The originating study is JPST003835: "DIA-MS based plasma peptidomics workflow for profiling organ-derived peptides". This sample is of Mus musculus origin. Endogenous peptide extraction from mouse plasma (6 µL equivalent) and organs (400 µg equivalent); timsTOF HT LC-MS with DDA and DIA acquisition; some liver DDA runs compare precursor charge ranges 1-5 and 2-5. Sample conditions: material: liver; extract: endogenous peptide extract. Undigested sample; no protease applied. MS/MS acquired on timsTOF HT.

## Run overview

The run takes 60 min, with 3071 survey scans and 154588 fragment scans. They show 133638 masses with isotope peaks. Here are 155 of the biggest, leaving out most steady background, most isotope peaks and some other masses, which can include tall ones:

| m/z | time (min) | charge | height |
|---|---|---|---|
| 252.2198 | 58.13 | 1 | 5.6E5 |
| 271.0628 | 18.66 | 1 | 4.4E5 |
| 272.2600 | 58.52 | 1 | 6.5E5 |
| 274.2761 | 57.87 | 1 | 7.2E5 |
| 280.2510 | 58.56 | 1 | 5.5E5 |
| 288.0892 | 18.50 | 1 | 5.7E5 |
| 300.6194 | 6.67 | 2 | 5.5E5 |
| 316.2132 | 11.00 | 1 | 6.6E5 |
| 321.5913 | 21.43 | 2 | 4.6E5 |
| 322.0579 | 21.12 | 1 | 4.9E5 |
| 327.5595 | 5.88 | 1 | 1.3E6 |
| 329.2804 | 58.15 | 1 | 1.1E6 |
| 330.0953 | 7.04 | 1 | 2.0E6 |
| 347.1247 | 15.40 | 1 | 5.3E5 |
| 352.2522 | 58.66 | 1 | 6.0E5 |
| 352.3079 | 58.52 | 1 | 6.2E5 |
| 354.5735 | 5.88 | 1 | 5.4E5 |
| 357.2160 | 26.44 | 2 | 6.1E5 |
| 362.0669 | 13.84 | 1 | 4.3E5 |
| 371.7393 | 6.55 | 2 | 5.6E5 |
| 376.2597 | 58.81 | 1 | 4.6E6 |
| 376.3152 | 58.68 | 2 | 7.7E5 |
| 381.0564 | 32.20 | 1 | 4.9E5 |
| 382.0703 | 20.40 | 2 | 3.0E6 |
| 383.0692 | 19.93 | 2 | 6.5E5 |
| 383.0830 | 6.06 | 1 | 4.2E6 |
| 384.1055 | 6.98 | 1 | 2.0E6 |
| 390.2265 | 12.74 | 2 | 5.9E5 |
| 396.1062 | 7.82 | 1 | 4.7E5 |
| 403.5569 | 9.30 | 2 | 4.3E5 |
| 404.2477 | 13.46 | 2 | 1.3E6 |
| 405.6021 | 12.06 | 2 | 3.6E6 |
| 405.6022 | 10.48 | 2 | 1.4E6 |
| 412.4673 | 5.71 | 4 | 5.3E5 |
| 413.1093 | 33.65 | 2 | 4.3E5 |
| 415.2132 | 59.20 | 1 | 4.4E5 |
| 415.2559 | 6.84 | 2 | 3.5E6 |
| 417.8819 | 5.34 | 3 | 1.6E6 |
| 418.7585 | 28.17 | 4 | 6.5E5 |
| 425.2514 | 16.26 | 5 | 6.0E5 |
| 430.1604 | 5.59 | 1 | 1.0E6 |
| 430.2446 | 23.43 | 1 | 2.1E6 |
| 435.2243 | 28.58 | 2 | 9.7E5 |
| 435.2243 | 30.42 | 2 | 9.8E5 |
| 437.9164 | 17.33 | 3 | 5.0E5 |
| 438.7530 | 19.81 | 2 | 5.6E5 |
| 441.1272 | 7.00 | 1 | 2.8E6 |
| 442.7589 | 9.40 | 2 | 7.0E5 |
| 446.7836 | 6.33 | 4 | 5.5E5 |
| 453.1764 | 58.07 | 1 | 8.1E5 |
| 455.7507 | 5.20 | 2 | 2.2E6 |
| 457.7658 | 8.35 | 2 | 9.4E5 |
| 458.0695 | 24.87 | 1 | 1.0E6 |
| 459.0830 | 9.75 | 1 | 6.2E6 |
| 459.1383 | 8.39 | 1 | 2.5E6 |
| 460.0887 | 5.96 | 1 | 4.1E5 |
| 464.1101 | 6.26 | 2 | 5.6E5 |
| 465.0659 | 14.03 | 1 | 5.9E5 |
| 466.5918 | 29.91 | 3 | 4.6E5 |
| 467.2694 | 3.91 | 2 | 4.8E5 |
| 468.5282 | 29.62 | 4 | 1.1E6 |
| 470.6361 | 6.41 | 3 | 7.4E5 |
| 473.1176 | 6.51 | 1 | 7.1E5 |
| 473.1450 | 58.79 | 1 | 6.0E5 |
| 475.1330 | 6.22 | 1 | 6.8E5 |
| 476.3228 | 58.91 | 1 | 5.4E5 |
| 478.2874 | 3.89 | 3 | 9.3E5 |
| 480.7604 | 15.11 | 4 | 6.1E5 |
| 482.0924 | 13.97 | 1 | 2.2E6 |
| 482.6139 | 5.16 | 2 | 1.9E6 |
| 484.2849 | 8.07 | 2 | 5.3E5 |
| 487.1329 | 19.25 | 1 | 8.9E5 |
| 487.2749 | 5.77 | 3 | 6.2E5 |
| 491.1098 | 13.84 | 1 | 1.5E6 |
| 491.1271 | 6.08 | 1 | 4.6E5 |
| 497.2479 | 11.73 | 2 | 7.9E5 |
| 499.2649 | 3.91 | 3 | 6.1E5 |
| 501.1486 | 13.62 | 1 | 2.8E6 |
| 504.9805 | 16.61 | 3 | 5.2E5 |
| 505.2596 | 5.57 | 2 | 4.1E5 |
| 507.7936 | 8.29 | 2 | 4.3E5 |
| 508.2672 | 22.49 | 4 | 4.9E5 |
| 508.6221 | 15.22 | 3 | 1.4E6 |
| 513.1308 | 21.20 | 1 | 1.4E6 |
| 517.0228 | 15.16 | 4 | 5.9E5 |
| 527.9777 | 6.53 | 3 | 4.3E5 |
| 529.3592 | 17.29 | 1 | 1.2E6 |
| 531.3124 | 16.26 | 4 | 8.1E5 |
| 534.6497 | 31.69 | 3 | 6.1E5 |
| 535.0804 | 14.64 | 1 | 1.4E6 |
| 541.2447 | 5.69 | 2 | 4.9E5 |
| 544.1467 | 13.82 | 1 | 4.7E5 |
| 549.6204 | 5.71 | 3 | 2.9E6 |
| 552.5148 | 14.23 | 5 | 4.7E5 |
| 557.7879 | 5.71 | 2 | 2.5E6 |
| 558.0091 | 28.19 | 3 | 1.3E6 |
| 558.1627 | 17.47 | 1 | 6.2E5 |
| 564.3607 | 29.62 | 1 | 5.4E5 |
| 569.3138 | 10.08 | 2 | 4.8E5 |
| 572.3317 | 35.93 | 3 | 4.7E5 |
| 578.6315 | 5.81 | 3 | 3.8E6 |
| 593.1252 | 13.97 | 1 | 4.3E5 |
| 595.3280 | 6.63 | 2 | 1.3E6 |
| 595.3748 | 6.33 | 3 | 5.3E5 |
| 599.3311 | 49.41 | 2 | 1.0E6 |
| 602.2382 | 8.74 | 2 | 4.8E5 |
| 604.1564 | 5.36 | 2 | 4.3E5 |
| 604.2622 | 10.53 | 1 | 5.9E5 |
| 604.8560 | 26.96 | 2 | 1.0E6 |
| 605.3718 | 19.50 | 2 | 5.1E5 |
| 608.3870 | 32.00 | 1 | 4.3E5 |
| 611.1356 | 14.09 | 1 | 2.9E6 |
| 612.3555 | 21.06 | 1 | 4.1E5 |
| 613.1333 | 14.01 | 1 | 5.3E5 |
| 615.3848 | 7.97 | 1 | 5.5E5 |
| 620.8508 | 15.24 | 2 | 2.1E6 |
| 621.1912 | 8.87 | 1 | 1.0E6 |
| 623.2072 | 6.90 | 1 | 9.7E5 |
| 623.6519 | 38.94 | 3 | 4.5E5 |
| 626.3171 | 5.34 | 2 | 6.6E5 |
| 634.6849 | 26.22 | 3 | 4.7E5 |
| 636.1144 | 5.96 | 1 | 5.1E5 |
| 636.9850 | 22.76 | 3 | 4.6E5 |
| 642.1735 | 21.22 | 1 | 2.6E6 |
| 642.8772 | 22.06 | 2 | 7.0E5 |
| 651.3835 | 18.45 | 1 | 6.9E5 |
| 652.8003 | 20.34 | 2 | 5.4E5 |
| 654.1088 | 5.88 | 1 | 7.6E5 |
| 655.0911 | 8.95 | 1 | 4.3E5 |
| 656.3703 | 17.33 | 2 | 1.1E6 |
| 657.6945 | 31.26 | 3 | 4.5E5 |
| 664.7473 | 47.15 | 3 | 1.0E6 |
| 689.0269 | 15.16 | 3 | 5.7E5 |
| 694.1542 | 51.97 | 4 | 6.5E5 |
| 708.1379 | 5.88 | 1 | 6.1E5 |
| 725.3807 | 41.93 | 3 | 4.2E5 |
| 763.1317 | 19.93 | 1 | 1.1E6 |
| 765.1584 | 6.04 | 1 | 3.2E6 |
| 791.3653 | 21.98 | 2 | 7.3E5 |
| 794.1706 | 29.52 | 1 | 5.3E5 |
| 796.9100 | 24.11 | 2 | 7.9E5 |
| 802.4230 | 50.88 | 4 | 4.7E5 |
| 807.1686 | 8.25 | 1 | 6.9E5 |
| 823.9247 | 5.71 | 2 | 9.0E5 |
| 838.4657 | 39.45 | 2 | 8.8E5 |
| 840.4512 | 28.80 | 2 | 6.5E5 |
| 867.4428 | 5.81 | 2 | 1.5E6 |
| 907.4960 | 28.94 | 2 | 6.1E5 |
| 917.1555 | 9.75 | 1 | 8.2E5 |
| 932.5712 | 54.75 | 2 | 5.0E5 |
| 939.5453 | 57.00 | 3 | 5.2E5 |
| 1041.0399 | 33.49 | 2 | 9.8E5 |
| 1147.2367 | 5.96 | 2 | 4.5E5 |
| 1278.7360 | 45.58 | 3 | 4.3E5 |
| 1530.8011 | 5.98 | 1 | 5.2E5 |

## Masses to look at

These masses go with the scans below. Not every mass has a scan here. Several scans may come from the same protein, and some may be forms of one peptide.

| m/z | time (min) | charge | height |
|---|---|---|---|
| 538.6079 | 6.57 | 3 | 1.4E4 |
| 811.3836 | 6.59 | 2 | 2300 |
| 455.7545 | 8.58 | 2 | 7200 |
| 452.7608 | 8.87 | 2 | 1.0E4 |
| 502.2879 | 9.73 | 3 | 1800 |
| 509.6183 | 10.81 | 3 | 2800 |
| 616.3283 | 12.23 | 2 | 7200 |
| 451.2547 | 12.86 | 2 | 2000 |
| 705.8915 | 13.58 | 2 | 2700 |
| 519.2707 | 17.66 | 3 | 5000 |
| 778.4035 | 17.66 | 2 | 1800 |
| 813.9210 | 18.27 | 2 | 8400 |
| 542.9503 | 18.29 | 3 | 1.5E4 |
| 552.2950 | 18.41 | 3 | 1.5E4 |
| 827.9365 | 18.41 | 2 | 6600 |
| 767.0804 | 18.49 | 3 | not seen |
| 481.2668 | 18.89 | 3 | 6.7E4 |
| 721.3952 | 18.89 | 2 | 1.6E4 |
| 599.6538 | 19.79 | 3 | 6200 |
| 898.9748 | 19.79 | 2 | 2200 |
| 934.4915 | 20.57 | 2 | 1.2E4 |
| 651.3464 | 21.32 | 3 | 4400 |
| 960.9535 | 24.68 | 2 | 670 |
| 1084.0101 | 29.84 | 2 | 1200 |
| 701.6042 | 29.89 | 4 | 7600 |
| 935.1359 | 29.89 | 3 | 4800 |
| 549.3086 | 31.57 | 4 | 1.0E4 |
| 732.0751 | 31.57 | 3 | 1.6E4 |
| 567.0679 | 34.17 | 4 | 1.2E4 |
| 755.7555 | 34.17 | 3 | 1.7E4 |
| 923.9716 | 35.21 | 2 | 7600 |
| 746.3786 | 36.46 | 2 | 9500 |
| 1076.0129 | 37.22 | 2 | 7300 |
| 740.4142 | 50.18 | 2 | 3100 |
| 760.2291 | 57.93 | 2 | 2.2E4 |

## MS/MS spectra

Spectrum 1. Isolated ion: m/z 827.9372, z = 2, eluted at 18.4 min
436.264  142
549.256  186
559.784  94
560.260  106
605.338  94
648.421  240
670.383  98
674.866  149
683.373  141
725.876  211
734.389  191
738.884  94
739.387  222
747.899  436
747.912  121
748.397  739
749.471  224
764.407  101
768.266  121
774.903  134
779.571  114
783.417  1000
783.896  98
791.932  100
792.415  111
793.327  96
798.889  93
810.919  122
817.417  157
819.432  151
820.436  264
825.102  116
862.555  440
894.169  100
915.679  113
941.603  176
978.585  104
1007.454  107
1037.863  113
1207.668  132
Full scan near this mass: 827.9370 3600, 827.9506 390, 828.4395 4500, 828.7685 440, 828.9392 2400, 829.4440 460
Putative peptide: VHKAVLTIDETGTEAA
Reliability: 0.99
Alternatives: none found
Annotated peaks:
ion	m/z
y6	549.256
y8	793.327
y10	1007.454
b4	436.264
b6	648.421
b7	749.471
b8	862.555
b11	1207.668
b13^2	683.373
b14^2	747.899
b15^2	783.417
b13-NH3^2	674.866
b14-H2O^2	738.884
b14-NH3^2	739.387
b15-NH3^2	774.903
precursor-NH3^2	819.432
b14^2 M+1	748.397

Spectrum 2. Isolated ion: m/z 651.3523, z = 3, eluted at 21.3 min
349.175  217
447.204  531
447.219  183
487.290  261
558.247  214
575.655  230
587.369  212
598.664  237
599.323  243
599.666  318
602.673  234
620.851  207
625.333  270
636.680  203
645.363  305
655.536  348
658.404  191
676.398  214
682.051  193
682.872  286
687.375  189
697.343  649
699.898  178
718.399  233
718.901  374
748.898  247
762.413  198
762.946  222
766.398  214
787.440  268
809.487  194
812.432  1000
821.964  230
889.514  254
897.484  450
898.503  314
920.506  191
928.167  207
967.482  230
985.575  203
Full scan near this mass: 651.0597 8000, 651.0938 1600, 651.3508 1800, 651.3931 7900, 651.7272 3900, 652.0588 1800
Putative peptide: GTAVTSAKVAVNGVHLHYQ
Reliability: 0.90
Alternatives: none found
Annotated peaks:
ion	m/z
y3	447.204
y5	697.343
y5^2	349.175
y8	967.482
y12^2	682.872
y13^2	718.399
y15^2	812.432
y17^2	897.484
y17^3	598.664
b11	985.575
b17^2	821.964
y13^2 M+1	718.901

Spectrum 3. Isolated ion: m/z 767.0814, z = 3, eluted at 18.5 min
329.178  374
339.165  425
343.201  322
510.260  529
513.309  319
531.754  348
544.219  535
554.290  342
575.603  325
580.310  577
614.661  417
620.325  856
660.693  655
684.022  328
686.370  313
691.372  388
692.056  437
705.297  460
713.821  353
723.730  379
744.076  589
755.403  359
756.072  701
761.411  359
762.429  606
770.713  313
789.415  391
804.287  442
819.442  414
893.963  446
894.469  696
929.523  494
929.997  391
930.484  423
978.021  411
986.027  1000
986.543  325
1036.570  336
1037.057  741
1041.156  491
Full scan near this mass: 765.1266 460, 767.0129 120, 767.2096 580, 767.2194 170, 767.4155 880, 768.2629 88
Putative peptide: AGVTLAPLQRNAAEAKHNHSTL
Reliability: 0.60
Alternatives: none found
Annotated peaks:
ion	m/z
y10^2	554.290
y16^2	893.963
y18^2	986.027
y19^2	1036.570
y19^3	691.372
b4	329.178
b6	513.309
precursor-NH3^3	761.411
y16^2 M+1	894.469

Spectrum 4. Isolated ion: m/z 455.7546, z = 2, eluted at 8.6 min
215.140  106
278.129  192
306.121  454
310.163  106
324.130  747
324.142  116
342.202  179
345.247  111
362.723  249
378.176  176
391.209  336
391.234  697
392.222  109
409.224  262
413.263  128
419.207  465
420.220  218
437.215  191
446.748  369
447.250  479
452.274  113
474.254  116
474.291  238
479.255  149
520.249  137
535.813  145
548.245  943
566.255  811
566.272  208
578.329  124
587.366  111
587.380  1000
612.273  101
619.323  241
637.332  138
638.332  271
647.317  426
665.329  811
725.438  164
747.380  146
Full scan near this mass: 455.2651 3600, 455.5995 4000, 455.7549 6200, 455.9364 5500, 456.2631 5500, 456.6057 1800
Putative peptide: EGHIEVVK
Reliability: 0.99
Alternatives: none found
Annotated peaks:
ion	m/z
y3	345.247
y4	474.291
y5	587.380
y6^2	362.723
y7^2	391.234
b3	324.130
b4	437.215
b5	566.255
b6	665.329
b3-H2O	306.121
b4-H2O	419.207
b5-H2O	548.245
b6-H2O	647.317
a6	637.332
precursor-H2O^2	446.748
int. IEV	342.202

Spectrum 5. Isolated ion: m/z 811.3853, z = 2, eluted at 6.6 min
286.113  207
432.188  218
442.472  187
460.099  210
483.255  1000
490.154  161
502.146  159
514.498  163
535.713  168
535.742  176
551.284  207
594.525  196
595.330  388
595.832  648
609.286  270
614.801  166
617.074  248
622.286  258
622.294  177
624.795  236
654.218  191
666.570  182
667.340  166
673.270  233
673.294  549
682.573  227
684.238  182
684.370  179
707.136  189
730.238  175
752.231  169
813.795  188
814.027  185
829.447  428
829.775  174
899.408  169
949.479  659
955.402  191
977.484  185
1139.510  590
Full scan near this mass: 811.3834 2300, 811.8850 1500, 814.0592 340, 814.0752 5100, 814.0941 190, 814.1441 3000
Putative peptide: KEPQPSGPQPSGGAGGGGG
Reliability: 0.60
Alternatives: none found
Annotated peaks:
ion	m/z
y7	432.188
y10	673.294
y15	1139.510
b4	483.255
b6	667.340
b9	949.479

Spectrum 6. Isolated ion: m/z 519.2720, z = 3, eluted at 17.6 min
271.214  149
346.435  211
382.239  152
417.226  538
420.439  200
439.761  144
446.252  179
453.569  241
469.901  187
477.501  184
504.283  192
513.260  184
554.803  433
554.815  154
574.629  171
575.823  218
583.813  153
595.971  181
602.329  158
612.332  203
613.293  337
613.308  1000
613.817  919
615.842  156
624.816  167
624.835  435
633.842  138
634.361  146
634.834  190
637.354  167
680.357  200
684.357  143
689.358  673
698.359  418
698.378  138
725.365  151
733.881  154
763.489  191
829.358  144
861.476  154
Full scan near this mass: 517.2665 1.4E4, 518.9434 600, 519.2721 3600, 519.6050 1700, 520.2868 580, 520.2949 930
Relative to scan 1, this peptide measures about 99.07 Da lighter. Moved by the same mass, divided by the ion's charge: that scan's b8 to 763.489 (b7 here), b13^2 to 633.842 (b12^2 here), b14^2 to 698.359 (b13^2 here), b15^2 to 733.881 (b14^2 here).
Putative peptide: HKAVLTIDETGTEAA
Reliability: 0.99
Alternatives: none found
Annotated peaks:
ion	m/z
b7	763.489
b8^2	439.761
b9^2	504.283
b10^2	554.803
b12^2	633.842
b13^2	698.359
b14^2	733.881
b8-NH3	861.476
b12-H2O^2	624.835
b13-H2O^2	689.358
b14-NH3^2	725.365

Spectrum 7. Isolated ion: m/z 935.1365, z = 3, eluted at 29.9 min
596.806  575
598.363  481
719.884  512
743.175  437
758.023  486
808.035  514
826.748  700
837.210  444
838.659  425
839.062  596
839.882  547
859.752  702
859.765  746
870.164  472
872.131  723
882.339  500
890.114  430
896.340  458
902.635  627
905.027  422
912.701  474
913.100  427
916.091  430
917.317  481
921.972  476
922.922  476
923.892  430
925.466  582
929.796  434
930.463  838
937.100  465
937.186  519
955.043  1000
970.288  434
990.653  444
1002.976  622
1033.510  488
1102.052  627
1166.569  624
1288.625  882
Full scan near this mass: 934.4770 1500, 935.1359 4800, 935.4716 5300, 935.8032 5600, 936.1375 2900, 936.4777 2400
Putative peptide: NIMIEPQSTRKAQDFHWLTRSNM
Reliability: 0.60
Alternatives: none found
Annotated peaks:
ion	m/z
y18^2	1102.052
y19^2	1166.569
y21^2	1288.625
b17-NH3^2	1033.510

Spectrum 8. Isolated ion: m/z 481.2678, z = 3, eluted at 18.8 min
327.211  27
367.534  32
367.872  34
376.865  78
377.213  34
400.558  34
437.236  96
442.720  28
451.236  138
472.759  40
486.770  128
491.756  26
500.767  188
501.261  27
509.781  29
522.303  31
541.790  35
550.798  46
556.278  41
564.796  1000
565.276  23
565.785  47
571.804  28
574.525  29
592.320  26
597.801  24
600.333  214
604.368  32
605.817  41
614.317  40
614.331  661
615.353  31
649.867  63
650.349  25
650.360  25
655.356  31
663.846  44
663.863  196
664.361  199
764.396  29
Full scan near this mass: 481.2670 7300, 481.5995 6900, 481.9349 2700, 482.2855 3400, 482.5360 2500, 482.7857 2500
Putative peptide: NAWHRVHVQVVP
Reliability: 0.99
Alternatives: none found
Annotated peaks:
ion	m/z
b6	764.396
b7^2	451.236
b8^2	500.767
b9^2	564.796
b10^2	614.331
b11^2	663.863
b7-NH3^2	442.720
b8-H2O^2	491.756
b9-NH3^2	556.278
b10-NH3^2	605.817
b11-NH3^2	655.356
b11^2 M+1	664.361

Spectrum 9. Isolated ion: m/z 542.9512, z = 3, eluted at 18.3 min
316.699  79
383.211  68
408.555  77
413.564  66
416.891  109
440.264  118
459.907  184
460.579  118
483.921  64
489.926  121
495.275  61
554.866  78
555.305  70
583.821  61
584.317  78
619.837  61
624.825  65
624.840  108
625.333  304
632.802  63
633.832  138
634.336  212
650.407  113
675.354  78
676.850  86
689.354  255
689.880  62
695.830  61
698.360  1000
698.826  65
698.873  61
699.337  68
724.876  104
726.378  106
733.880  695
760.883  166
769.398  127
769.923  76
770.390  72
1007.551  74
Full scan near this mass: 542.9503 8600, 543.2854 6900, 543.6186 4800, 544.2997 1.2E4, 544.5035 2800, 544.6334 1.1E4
Against scan 6, this peptide measures about 71.04 Da heavier. Recurring here: that scan's b12^2, b13^2 and b14^2.
Putative peptide: HKAVLTIDETGTEAAA
Reliability: 0.90
Alternatives: none found
Annotated peaks:
ion	m/z
b6	650.407
b9	1007.551
b12^2	633.832
b13^2	698.360
b14^2	733.880
b15^2	769.398
b6-H2O^2	316.699
b9-H2O^2	495.275
b12-H2O^2	624.840
b12-NH3^2	625.333
b13-H2O^2	689.354
b14-H2O^2	724.876
b15-NH3^2	760.883
b12^2 M+1	634.336

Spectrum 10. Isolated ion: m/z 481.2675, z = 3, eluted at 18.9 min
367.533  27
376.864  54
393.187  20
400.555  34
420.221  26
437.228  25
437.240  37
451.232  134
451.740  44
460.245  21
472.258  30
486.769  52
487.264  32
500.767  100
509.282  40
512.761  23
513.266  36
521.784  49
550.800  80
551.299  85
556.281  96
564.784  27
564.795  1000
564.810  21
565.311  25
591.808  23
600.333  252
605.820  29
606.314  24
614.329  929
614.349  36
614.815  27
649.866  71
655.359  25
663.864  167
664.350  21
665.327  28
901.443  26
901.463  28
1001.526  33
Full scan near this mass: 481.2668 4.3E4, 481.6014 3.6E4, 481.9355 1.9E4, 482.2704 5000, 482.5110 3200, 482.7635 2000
Same precursor as scan 8 and at about the same time. Shared peaks include that scan's b7^2, b8^2, b9^2, b10^2 and b11^2.
Putative peptide: NAWHRVHVQVVP
Reliability: 0.99
Alternatives: none found
Annotated peaks:
ion	m/z
b5	665.327
b7	901.463
b7^2	451.232
b8^2	500.767
b9^2	564.795
b10^2	614.329
b11^2	663.864
b9-NH3^2	556.281
b10-NH3^2	605.820

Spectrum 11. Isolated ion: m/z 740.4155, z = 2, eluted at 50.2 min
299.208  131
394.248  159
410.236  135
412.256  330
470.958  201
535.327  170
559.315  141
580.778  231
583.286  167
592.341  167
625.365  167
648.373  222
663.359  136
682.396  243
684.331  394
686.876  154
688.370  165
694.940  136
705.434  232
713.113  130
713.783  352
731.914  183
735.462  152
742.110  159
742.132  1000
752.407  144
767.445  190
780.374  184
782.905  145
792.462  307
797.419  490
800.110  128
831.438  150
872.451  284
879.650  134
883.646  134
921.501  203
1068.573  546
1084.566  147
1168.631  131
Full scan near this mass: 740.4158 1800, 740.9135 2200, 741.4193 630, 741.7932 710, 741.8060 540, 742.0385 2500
Putative peptide: [Acetyl]-AAKVFESIGKFGLA
Reliability: 0.99
Alternatives: none found
Annotated peaks:
ion	m/z
y5	535.327
y6	592.341
y7	705.434
y8	792.462
y9	921.501
y10	1068.573
y12^2	648.373
b4	412.256
b5	559.315
b6	688.370
b4-H2O	394.248
b13-H2O^2	686.876
precursor-NH3^2	731.914
int. AKV	299.208

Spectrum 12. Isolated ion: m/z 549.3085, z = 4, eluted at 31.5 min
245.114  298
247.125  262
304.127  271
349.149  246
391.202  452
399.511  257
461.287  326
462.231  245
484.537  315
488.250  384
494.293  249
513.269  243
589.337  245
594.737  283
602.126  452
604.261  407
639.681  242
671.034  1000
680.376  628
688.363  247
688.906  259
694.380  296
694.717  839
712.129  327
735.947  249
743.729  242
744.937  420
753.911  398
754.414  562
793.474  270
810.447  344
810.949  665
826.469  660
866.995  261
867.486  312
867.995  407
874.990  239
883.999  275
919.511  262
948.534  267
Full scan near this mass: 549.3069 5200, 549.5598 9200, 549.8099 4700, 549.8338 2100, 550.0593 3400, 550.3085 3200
Putative peptide: LANYILFKGKWKKPFDPE
Reliability: 0.90
Alternatives: none found
Annotated peaks:
ion	m/z
y2	245.114
y5	604.261
y11^2	680.376
y12^2	753.911
y13^2	810.447
y14^2	866.995
y15^2	948.534
y17^3	694.380
b4	462.231
int. ANY	349.149
int. FKGK	461.287
int. KPFD	488.250
y12^2 M+1	754.414
y13^2 M+1	810.949

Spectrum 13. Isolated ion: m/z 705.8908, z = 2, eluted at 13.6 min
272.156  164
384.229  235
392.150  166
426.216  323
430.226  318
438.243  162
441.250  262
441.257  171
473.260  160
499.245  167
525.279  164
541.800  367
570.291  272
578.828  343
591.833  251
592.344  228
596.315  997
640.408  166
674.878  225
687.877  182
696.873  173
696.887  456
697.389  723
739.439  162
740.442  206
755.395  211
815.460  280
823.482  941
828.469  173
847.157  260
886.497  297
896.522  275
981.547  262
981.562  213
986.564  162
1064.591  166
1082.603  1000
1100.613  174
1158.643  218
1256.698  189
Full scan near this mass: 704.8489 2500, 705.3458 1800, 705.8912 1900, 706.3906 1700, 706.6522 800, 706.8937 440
Putative peptide: GTAVTSAKVAVNGVH
Reliability: 0.99
Alternatives: none found
Annotated peaks:
ion	m/z
y4	426.216
y5	525.279
y6	596.315
y8	823.482
y10	981.547
y11	1082.603
y11^2	541.800
b5	430.226
b9	815.460
b10	886.497
b13^2	578.828
y11-H2O	1064.591
b6-H2O	499.245
b7-H2O	570.291
precursor-H2O^2	696.887
precursor-H2O^2 M+1	697.389

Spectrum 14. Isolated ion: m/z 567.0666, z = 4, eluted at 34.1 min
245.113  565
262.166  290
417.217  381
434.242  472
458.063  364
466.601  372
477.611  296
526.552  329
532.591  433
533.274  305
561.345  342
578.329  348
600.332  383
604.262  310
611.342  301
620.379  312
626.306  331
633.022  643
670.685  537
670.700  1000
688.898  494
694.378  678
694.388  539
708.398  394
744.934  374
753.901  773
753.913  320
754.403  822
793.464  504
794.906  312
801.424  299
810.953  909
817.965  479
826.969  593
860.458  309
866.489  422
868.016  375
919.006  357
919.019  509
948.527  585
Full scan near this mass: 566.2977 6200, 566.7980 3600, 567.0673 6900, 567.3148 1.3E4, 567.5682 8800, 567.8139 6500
Compared with scan 12, the neutral mass is about 71.03 Da heavier. Recurring here: scan 12's y2, y5, y12^2, y15^2 and y17^3. Moved by the same mass: scan 12's b4 to 533.274 (b5 here).
Putative peptide: ALANYILFKGKWKKPFDPE
Reliability: 0.90
Alternatives: none found
Annotated peaks:
ion	m/z
y2	245.113
y5	604.262
y7	860.458
y12^2	753.913
y14^3	578.329
y15^2	948.527
y16^3	670.700
y17^3	694.378
b5	533.274

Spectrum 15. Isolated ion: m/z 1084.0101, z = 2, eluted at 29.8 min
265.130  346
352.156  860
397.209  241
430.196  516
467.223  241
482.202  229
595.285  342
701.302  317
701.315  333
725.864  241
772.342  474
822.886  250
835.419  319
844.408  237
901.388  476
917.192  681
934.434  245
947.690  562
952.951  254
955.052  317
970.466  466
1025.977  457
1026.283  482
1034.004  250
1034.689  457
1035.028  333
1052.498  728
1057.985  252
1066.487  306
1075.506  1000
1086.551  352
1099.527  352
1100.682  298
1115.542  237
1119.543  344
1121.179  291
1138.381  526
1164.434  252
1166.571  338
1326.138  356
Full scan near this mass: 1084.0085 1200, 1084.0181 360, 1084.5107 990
Putative peptide: ETQAEAAAETLSKENLESM[Oxidation]V
Reliability: 0.90
Alternatives: none found
Annotated peaks:
ion	m/z
y3	352.156
y9	1052.498
b4	430.196
b7	701.315
b9	901.388
precursor-NH3^2	1075.506

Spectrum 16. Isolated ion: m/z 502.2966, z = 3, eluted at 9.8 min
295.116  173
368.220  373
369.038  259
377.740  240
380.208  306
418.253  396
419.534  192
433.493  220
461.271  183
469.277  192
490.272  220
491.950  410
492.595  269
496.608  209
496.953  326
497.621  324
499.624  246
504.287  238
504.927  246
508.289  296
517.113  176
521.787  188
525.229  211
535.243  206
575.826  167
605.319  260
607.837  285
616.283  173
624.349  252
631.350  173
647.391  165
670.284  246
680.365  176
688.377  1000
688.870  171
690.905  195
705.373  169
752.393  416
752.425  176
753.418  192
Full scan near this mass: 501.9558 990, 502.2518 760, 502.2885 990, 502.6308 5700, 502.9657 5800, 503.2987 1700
Putative peptide: unidentified

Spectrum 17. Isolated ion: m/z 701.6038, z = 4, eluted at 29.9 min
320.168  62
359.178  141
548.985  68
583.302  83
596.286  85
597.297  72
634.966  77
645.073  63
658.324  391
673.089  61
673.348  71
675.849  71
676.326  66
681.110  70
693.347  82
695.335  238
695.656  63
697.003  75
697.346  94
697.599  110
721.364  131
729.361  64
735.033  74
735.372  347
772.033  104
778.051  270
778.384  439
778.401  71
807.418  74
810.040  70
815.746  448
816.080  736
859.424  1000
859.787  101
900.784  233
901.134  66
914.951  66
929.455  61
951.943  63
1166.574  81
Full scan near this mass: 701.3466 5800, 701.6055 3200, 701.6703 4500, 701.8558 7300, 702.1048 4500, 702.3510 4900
Putative peptide: NIMIEPQSTRKAQDFHWLTRSNM
Reliability: 0.90
Alternatives: none found
Annotated peaks:
ion	m/z
y6	721.364
y9^2	596.286
y14^3	597.297
y18^3	735.033
y19^2	1166.574
y19^3	778.051
y20^3	815.746
y21^3	859.424
y22^4	673.089
b3	359.178
b5-H2O	583.302
precursor-NH3^4	697.346
precursor-NH3^4 M+1	697.599
y19^3 M+1	778.384
y20^3 M+1	816.080

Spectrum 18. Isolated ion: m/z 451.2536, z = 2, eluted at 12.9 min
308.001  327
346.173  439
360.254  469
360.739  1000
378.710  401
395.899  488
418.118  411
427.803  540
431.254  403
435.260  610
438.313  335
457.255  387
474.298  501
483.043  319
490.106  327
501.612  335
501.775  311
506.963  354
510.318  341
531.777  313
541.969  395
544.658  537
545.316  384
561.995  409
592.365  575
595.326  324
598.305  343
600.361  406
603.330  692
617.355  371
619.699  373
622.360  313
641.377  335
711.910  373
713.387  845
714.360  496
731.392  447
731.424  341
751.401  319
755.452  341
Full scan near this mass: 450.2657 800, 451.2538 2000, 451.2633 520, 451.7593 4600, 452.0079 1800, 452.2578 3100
Putative peptide: unknown

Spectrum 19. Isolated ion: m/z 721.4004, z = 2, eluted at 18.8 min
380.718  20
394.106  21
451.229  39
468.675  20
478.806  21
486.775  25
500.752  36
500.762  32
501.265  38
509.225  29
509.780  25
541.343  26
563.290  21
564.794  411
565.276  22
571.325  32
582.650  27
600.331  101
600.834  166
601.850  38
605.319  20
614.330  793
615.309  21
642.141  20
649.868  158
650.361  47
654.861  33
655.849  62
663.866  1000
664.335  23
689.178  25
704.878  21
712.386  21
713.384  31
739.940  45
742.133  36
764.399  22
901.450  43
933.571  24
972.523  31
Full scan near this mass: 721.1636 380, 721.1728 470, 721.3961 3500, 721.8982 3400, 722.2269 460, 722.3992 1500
Same neutral mass as scan 8, at another charge and at about the same time. The peaks in common include scan 8's b6, b7^2, b8^2, b9^2, b10^2 and b11^2.
Putative peptide: NAWHRVHVQVVP
Reliability: 0.99
Alternatives: none found
Annotated peaks:
ion	m/z
y5	541.343
y8	933.571
b4	509.225
b6	764.399
b7	901.450
b7^2	451.229
b8^2	500.762
b9^2	564.794
b10^2	614.330
b11^2	663.866
y7-NH3^2	380.718
y11-NH3^2	655.849
b10-H2O^2	605.319
b11-H2O^2	654.861
precursor-H2O^2	712.386
b8^2 M+1	501.265

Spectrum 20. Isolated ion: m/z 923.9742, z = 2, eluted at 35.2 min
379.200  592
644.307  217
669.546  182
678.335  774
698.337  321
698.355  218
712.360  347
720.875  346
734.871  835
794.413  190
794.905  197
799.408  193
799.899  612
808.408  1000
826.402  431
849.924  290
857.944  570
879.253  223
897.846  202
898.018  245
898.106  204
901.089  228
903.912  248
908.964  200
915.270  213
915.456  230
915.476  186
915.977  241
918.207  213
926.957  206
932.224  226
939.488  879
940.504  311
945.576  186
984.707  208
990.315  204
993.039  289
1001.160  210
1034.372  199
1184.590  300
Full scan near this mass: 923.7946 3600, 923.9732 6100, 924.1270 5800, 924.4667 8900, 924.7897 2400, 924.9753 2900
Putative peptide: RPDSELQLSTGNGLFVN
Reliability: 0.99
Alternatives: none found
Annotated peaks:
ion	m/z
y3	379.200
b6	698.355
b7	826.402
b8	939.488
b11	1184.590
b13^2	678.335
b14^2	734.871
b15^2	808.408
b16^2	857.944
b15-H2O^2	799.408
b15-NH3^2	799.899
precursor-NH3^2	915.456

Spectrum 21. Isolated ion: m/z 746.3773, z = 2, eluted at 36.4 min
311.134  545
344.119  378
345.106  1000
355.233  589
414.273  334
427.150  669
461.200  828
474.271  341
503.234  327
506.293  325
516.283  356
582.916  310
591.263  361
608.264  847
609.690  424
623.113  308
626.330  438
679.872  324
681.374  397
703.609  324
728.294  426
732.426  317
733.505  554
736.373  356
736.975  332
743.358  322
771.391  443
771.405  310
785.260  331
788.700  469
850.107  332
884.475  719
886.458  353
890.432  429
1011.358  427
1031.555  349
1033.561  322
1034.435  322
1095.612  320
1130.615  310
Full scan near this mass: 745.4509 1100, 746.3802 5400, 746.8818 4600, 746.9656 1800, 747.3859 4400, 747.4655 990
Putative peptide: LQLSTGNGLFVNND
Reliability: 0.90
Alternatives: none found
Annotated peaks:
ion	m/z
y4	461.200
y5	608.264
b3	355.233
b8	771.405
b9	884.475
b10	1031.555
b11	1130.615
y3-H2O	344.119
y3-NH3	345.106
int. LFVN	474.271

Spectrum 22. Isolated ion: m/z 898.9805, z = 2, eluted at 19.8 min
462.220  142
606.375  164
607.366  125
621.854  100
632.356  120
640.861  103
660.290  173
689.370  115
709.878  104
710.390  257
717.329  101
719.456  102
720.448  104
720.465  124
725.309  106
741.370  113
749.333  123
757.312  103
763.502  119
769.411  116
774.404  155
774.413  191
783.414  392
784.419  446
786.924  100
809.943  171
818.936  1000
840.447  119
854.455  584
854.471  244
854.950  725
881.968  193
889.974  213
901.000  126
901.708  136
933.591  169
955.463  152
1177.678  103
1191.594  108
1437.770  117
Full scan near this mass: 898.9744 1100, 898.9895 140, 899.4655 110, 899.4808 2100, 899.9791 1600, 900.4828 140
Relative to scan 9, the neutral mass is about 170.11 Da heavier. Moved by the same mass, divided by the ion's charge: that scan's b9 to 1177.678 (b11 here), b13^2 to 783.414 (b15^2 here), b14^2 to 818.936 (b16^2 here), b15^2 to 854.455 (b17^2 here).
Putative peptide: AVHKAVLTIDETGTEAAA
Reliability: 0.99
Alternatives: none found
Annotated peaks:
ion	m/z
y5	462.220
y8	749.333
y12	1191.594
b6	606.375
b7	719.456
b9	933.591
b11	1177.678
b15^2	783.414
b16^2	818.936
b17^2	854.455
y17-NH3^2	854.950
b14-H2O^2	709.878
b14-NH3^2	710.390
b15-H2O^2	774.404
precursor-H2O^2	889.974

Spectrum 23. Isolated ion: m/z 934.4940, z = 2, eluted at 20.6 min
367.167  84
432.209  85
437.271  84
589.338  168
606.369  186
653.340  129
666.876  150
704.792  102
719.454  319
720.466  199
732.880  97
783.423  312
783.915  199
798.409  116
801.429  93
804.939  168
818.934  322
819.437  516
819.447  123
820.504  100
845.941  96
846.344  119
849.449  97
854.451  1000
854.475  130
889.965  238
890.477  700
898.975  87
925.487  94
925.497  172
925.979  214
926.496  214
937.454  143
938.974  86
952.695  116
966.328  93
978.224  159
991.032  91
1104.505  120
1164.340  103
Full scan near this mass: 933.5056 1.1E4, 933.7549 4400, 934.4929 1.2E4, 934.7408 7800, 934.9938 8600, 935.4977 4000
Against scan 22, the neutral mass is about 71.03 Da heavier. Recurring here: scan 22's b6, b7, b15^2, b16^2 and b17^2.
Putative peptide: AVHKAVLTIDETGTEAAAA
Reliability: 0.99
Alternatives: none found
Annotated peaks:
ion	m/z
y5	432.209
y17^2	849.449
y18^2	898.975
b6	606.369
b7	719.454
b8	820.504
b11^2	589.338
b15^2	783.423
b16^2	818.934
b17^2	854.451
b18^2	889.965
y18-NH3^2	890.477
b17-NH3^2	845.941
precursor-H2O^2	925.487
precursor-NH3^2	925.979
b16^2 M+1	819.437

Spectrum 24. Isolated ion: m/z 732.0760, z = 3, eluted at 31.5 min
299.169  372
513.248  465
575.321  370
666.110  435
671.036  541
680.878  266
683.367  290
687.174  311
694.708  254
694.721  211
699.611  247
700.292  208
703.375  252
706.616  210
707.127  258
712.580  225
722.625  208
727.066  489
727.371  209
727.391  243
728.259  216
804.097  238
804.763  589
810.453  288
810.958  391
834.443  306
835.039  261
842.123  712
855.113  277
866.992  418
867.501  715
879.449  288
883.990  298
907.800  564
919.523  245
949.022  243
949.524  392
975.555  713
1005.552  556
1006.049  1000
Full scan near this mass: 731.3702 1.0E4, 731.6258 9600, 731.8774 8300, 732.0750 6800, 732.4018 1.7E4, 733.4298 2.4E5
Putative peptide: LANYILFKGKWKKPFDPE
Reliability: 0.90
Alternatives: none found
Annotated peaks:
ion	m/z
y13^2	810.453
y14^2	866.992
y16^2	1005.552
b3	299.169
b5	575.321
b16^2	975.555
y13^2 M+1	810.958
y14^2 M+1	867.501
y16^2 M+1	1006.049

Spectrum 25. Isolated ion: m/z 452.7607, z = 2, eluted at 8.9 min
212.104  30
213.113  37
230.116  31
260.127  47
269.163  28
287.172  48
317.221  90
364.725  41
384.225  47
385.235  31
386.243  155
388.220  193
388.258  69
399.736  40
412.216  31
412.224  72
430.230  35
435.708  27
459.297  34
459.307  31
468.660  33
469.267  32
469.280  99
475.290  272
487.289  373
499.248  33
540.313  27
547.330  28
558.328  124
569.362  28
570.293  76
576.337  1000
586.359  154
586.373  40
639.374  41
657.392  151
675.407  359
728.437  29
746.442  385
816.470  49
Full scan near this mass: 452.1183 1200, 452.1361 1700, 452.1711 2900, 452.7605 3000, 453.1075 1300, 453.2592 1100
Relative to scan 13, this peptide measures about 506.26 Da lighter. Recurring here: that scan's b5. Moved by the same mass: that scan's y8 to 317.221 (y3 here), y10 to 475.290 (y5 here), y11 to 576.337 (y6 here).
Putative peptide: GTAVTSAKVA
Reliability: 0.99
Alternatives: none found
Annotated peaks:
ion	m/z
y3	317.221
y4	388.258
y5	475.290
y6	576.337
y7	675.407
y8	746.442
b3	230.116
b5	430.230
y6-H2O	558.328
y7-H2O	657.392
y8-H2O	728.437
y8-H2O^2	364.725
b3-H2O	212.104
b5-H2O	412.216
b6-H2O	499.248
b7-H2O	570.293
int. TSA	260.127
int. SAK-H2O	269.163
int. SAK	287.172
int. SAKV	386.243
int. TSAK	388.220

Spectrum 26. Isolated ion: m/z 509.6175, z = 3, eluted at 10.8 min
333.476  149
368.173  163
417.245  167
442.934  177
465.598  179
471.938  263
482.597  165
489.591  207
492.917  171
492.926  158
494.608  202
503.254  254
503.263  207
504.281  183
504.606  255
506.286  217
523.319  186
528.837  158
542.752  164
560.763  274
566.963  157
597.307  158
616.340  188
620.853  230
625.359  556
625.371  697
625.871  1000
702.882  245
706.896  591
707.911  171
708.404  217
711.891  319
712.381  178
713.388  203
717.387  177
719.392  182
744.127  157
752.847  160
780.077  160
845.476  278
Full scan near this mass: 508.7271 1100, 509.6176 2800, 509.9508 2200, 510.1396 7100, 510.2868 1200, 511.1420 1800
Putative peptide: NYYLKKTISRSPG
Reliability: 0.99
Alternatives: none found
Annotated peaks:
ion	m/z
y5	503.254
y6	616.340
y7	717.387
y8	845.476
y11^2	625.371
y11^3	417.245
y12^2	706.896
b8-NH3^2	504.281
b10-H2O^2	625.359
y11^2 M+1	625.871

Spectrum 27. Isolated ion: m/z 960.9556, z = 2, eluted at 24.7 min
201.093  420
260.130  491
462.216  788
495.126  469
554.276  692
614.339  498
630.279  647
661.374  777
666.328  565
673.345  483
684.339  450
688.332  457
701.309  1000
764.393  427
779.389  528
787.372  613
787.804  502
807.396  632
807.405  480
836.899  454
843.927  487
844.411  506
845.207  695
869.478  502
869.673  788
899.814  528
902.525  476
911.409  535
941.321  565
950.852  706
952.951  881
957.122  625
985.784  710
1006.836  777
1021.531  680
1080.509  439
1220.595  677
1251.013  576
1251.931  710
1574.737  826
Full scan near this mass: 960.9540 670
Putative peptide: ETQAEAAAETLSKENLES
Reliability: 0.90
Alternatives: none found
Annotated peaks:
ion	m/z
y4	462.216
y11	1220.595
b6	630.279
b7	701.309
b15^2	787.372
b16^2	843.927
y16-H2O^2	836.899

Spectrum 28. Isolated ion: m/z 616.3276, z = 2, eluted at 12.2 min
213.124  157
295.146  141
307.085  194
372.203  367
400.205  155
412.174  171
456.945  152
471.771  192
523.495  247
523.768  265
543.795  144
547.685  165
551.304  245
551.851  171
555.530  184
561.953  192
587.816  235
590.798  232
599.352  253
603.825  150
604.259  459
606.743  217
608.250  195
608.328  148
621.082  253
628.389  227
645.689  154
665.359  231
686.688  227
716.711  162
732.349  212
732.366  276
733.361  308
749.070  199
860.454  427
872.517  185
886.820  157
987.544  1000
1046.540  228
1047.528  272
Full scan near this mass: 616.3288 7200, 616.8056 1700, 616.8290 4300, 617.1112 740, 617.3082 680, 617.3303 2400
Putative peptide: GKWKKPFDPE
Reliability: 0.99
Alternatives: none found
Annotated peaks:
ion	m/z
y5	604.259
y6	732.349
y7	860.454
y8	1046.540
y8^2	523.768
y9^2	587.816
b3	372.203
b5	628.389
b7	872.517
b8	987.544

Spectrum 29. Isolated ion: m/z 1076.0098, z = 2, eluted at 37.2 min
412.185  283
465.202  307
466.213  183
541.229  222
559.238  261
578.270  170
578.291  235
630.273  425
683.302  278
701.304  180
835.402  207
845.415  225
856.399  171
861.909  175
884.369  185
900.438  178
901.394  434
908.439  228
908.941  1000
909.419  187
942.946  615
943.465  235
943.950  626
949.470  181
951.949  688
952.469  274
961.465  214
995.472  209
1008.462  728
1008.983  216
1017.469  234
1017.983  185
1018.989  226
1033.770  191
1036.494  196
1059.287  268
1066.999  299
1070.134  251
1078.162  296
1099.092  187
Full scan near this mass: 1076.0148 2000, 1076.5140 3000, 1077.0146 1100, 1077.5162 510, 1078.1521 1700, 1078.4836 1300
Compared with scan 15, this peptide measures about 16.00 Da lighter. The peaks in common include that scan's b7 and b9. Moved by the same mass: scan 15's y9 to 1036.494.
Putative peptide: ETQAEAAAETLSKENLESMV
Reliability: 0.99
Alternatives: none found
Annotated peaks:
ion	m/z
y4	465.202
y5	578.291
y8	949.470
y9	1036.494
b5	559.238
b6	630.273
b7	701.304
b9	901.394
b17^2	908.439
b18^2	951.949
b19^2	1017.469
y18-NH3^2	952.469
b4-H2O	412.185
b5-H2O	541.229
b7-H2O	683.302
b9-NH3	884.369
b16-NH3^2	835.402
b18-H2O^2	942.946
b19-H2O^2	1008.462
precursor-H2O^2	1066.999

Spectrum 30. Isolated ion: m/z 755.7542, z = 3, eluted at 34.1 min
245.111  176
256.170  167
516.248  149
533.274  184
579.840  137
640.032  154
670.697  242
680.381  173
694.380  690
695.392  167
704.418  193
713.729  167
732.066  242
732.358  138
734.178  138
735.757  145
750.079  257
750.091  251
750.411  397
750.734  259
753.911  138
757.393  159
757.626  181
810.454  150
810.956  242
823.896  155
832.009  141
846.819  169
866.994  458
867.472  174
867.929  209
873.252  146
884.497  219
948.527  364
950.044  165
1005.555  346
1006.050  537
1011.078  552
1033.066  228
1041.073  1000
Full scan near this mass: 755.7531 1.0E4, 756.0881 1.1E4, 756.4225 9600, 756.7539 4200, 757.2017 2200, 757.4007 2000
The same neutral mass as scan 14, at another charge and at about the same time. The peaks in common include scan 14's b5, y2, y12^2, y15^2 and y17^3.
Putative peptide: ALANYILFKGKWKKPFDPE
Reliability: 0.99
Alternatives: none found
Annotated peaks:
ion	m/z
y2	245.111
y6	732.358
y11^2	680.381
y12^2	753.911
y13^2	810.454
y14^2	866.994
y15^2	948.527
y16^2	1005.555
y17^2	1041.073
y17^3	694.380
b3	256.170
b5	533.274
b17^2	1011.078
b5-NH3	516.248
precursor-NH3^3	750.079
precursor-NH3^3 M+1	750.411
y13^2 M+1	810.956
y16^2 M+1	1006.050

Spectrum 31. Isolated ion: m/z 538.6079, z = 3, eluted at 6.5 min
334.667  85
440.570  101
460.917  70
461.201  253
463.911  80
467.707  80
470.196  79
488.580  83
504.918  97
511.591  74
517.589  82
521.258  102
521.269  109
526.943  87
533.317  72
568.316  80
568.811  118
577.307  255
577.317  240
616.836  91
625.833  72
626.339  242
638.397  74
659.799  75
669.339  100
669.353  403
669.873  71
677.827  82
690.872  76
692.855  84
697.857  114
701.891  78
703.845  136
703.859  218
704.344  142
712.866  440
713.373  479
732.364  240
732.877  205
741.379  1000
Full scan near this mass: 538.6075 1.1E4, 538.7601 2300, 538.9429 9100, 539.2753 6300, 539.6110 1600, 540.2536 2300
Putative peptide: PRKKGAAWEEPSSGN
Reliability: 0.90
Alternatives: none found
Annotated peaks:
ion	m/z
y5	461.201
b6	638.397
b10^2	577.307
b11^2	625.833
b12^2	669.353
b13^2	712.866
b14^2	741.379
b11-H2O^2	616.836
b13-H2O^2	703.859
b13-NH3^2	704.344
b14-H2O^2	732.364
b13^2 M+1	713.373

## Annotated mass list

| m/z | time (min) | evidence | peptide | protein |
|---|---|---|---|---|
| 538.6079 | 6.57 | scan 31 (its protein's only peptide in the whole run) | PRKKGAAWEEPSSGN | Rcc2 (rests on one peptide) |
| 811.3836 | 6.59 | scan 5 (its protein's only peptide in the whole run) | KEPQPSGPQPSGGAGGGGG (uncertain) | Afg3l2, if the peptide is right (rests on one peptide) |
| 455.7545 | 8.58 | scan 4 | EGHIEVVK | Gls2 |
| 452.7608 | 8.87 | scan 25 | GTAVTSAKVA | Bphl |
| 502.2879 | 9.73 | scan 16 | unassigned | - |
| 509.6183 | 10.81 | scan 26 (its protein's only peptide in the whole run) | NYYLKKTISRSPG | Ighg2b (rests on one peptide) |
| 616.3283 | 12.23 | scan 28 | GKWKKPFDPE | Serpina1b (or a close relative) |
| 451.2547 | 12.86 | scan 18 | unassigned | - |
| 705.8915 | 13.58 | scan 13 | GTAVTSAKVAVNGVH | Bphl |
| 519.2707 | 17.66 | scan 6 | HKAVLTIDETGTEAA | Serpina1b (or a close relative) |
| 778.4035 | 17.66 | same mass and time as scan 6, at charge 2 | HKAVLTIDETGTEAA | Serpina1b (or a close relative) |
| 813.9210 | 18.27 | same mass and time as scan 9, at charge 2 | HKAVLTIDETGTEAAA | Serpina1b (or a close relative) |
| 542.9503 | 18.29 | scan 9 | HKAVLTIDETGTEAAA | Serpina1b (or a close relative) |
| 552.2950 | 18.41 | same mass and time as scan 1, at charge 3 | VHKAVLTIDETGTEAA | Serpina1b (or a close relative) |
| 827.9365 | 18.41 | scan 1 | VHKAVLTIDETGTEAA | Serpina1b (or a close relative) |
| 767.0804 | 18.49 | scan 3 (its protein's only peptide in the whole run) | AGVTLAPLQRNAAEAKHNHSTL (uncertain) | Nmnat1, if the peptide is right (rests on one peptide) |
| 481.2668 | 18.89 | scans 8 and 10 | NAWHRVHVQVVP | Suox |
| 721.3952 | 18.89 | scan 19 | NAWHRVHVQVVP | Suox |
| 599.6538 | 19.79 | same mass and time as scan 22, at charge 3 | AVHKAVLTIDETGTEAAA | Serpina1b (or a close relative) |
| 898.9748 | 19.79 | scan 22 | AVHKAVLTIDETGTEAAA | Serpina1b (or a close relative) |
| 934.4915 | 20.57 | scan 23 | AVHKAVLTIDETGTEAAAA | Serpina1b (or a close relative) |
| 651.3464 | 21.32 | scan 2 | GTAVTSAKVAVNGVHLHYQ | Bphl |
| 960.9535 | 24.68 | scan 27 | ETQAEAAAETLSKENLES | Gls2 |
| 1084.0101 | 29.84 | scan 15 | ETQAEAAAETLSKENLESM[Oxidation]V | Gls2 |
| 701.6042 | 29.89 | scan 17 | NIMIEPQSTRKAQDFHWLTRSNM | Hacl1 |
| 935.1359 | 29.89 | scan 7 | NIMIEPQSTRKAQDFHWLTRSNM (uncertain) | Hacl1, if the peptide is right |
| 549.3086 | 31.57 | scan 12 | LANYILFKGKWKKPFDPE | Serpina1b (or a close relative) |
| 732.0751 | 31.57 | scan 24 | LANYILFKGKWKKPFDPE | Serpina1b (or a close relative) |
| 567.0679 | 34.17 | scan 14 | ALANYILFKGKWKKPFDPE | Serpina1b (or a close relative) |
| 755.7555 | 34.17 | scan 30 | ALANYILFKGKWKKPFDPE | Serpina1b (or a close relative) |
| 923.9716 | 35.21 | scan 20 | RPDSELQLSTGNGLFVN | Serpina1b (or a close relative) |
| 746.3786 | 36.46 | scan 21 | LQLSTGNGLFVNND | Serpina1b (or a close relative) |
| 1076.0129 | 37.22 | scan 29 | ETQAEAAAETLSKENLESMV | Gls2 |
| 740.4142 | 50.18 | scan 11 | [Acetyl]-AAKVFESIGKFGLA | Phb1 |
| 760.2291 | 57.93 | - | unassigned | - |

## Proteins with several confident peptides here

- Scans 1, 6, 9, 12, 14, 20, 21, 22, 23, 24, 28 and 30: 10 peptides of Alpha-1-antitrypsin 1-2 (Serpina1b, P22599). These scans cover residues 123-141, 201-219 and 351-369 of its 413 residues. Each could also come from a close relative.
- Scans 2, 13 and 25: 3 peptides of Serine hydrolase BPHL (Bphl, Q8R164). These scans cover residues 36-54 of its 291 residues.
- Scans 4, 15, 27 and 29: 3 peptides of Glutaminase liver isoform, mitochondrial (Gls2, Q571F8). These scans cover residues 529-536 and 583-602 of its 602 residues.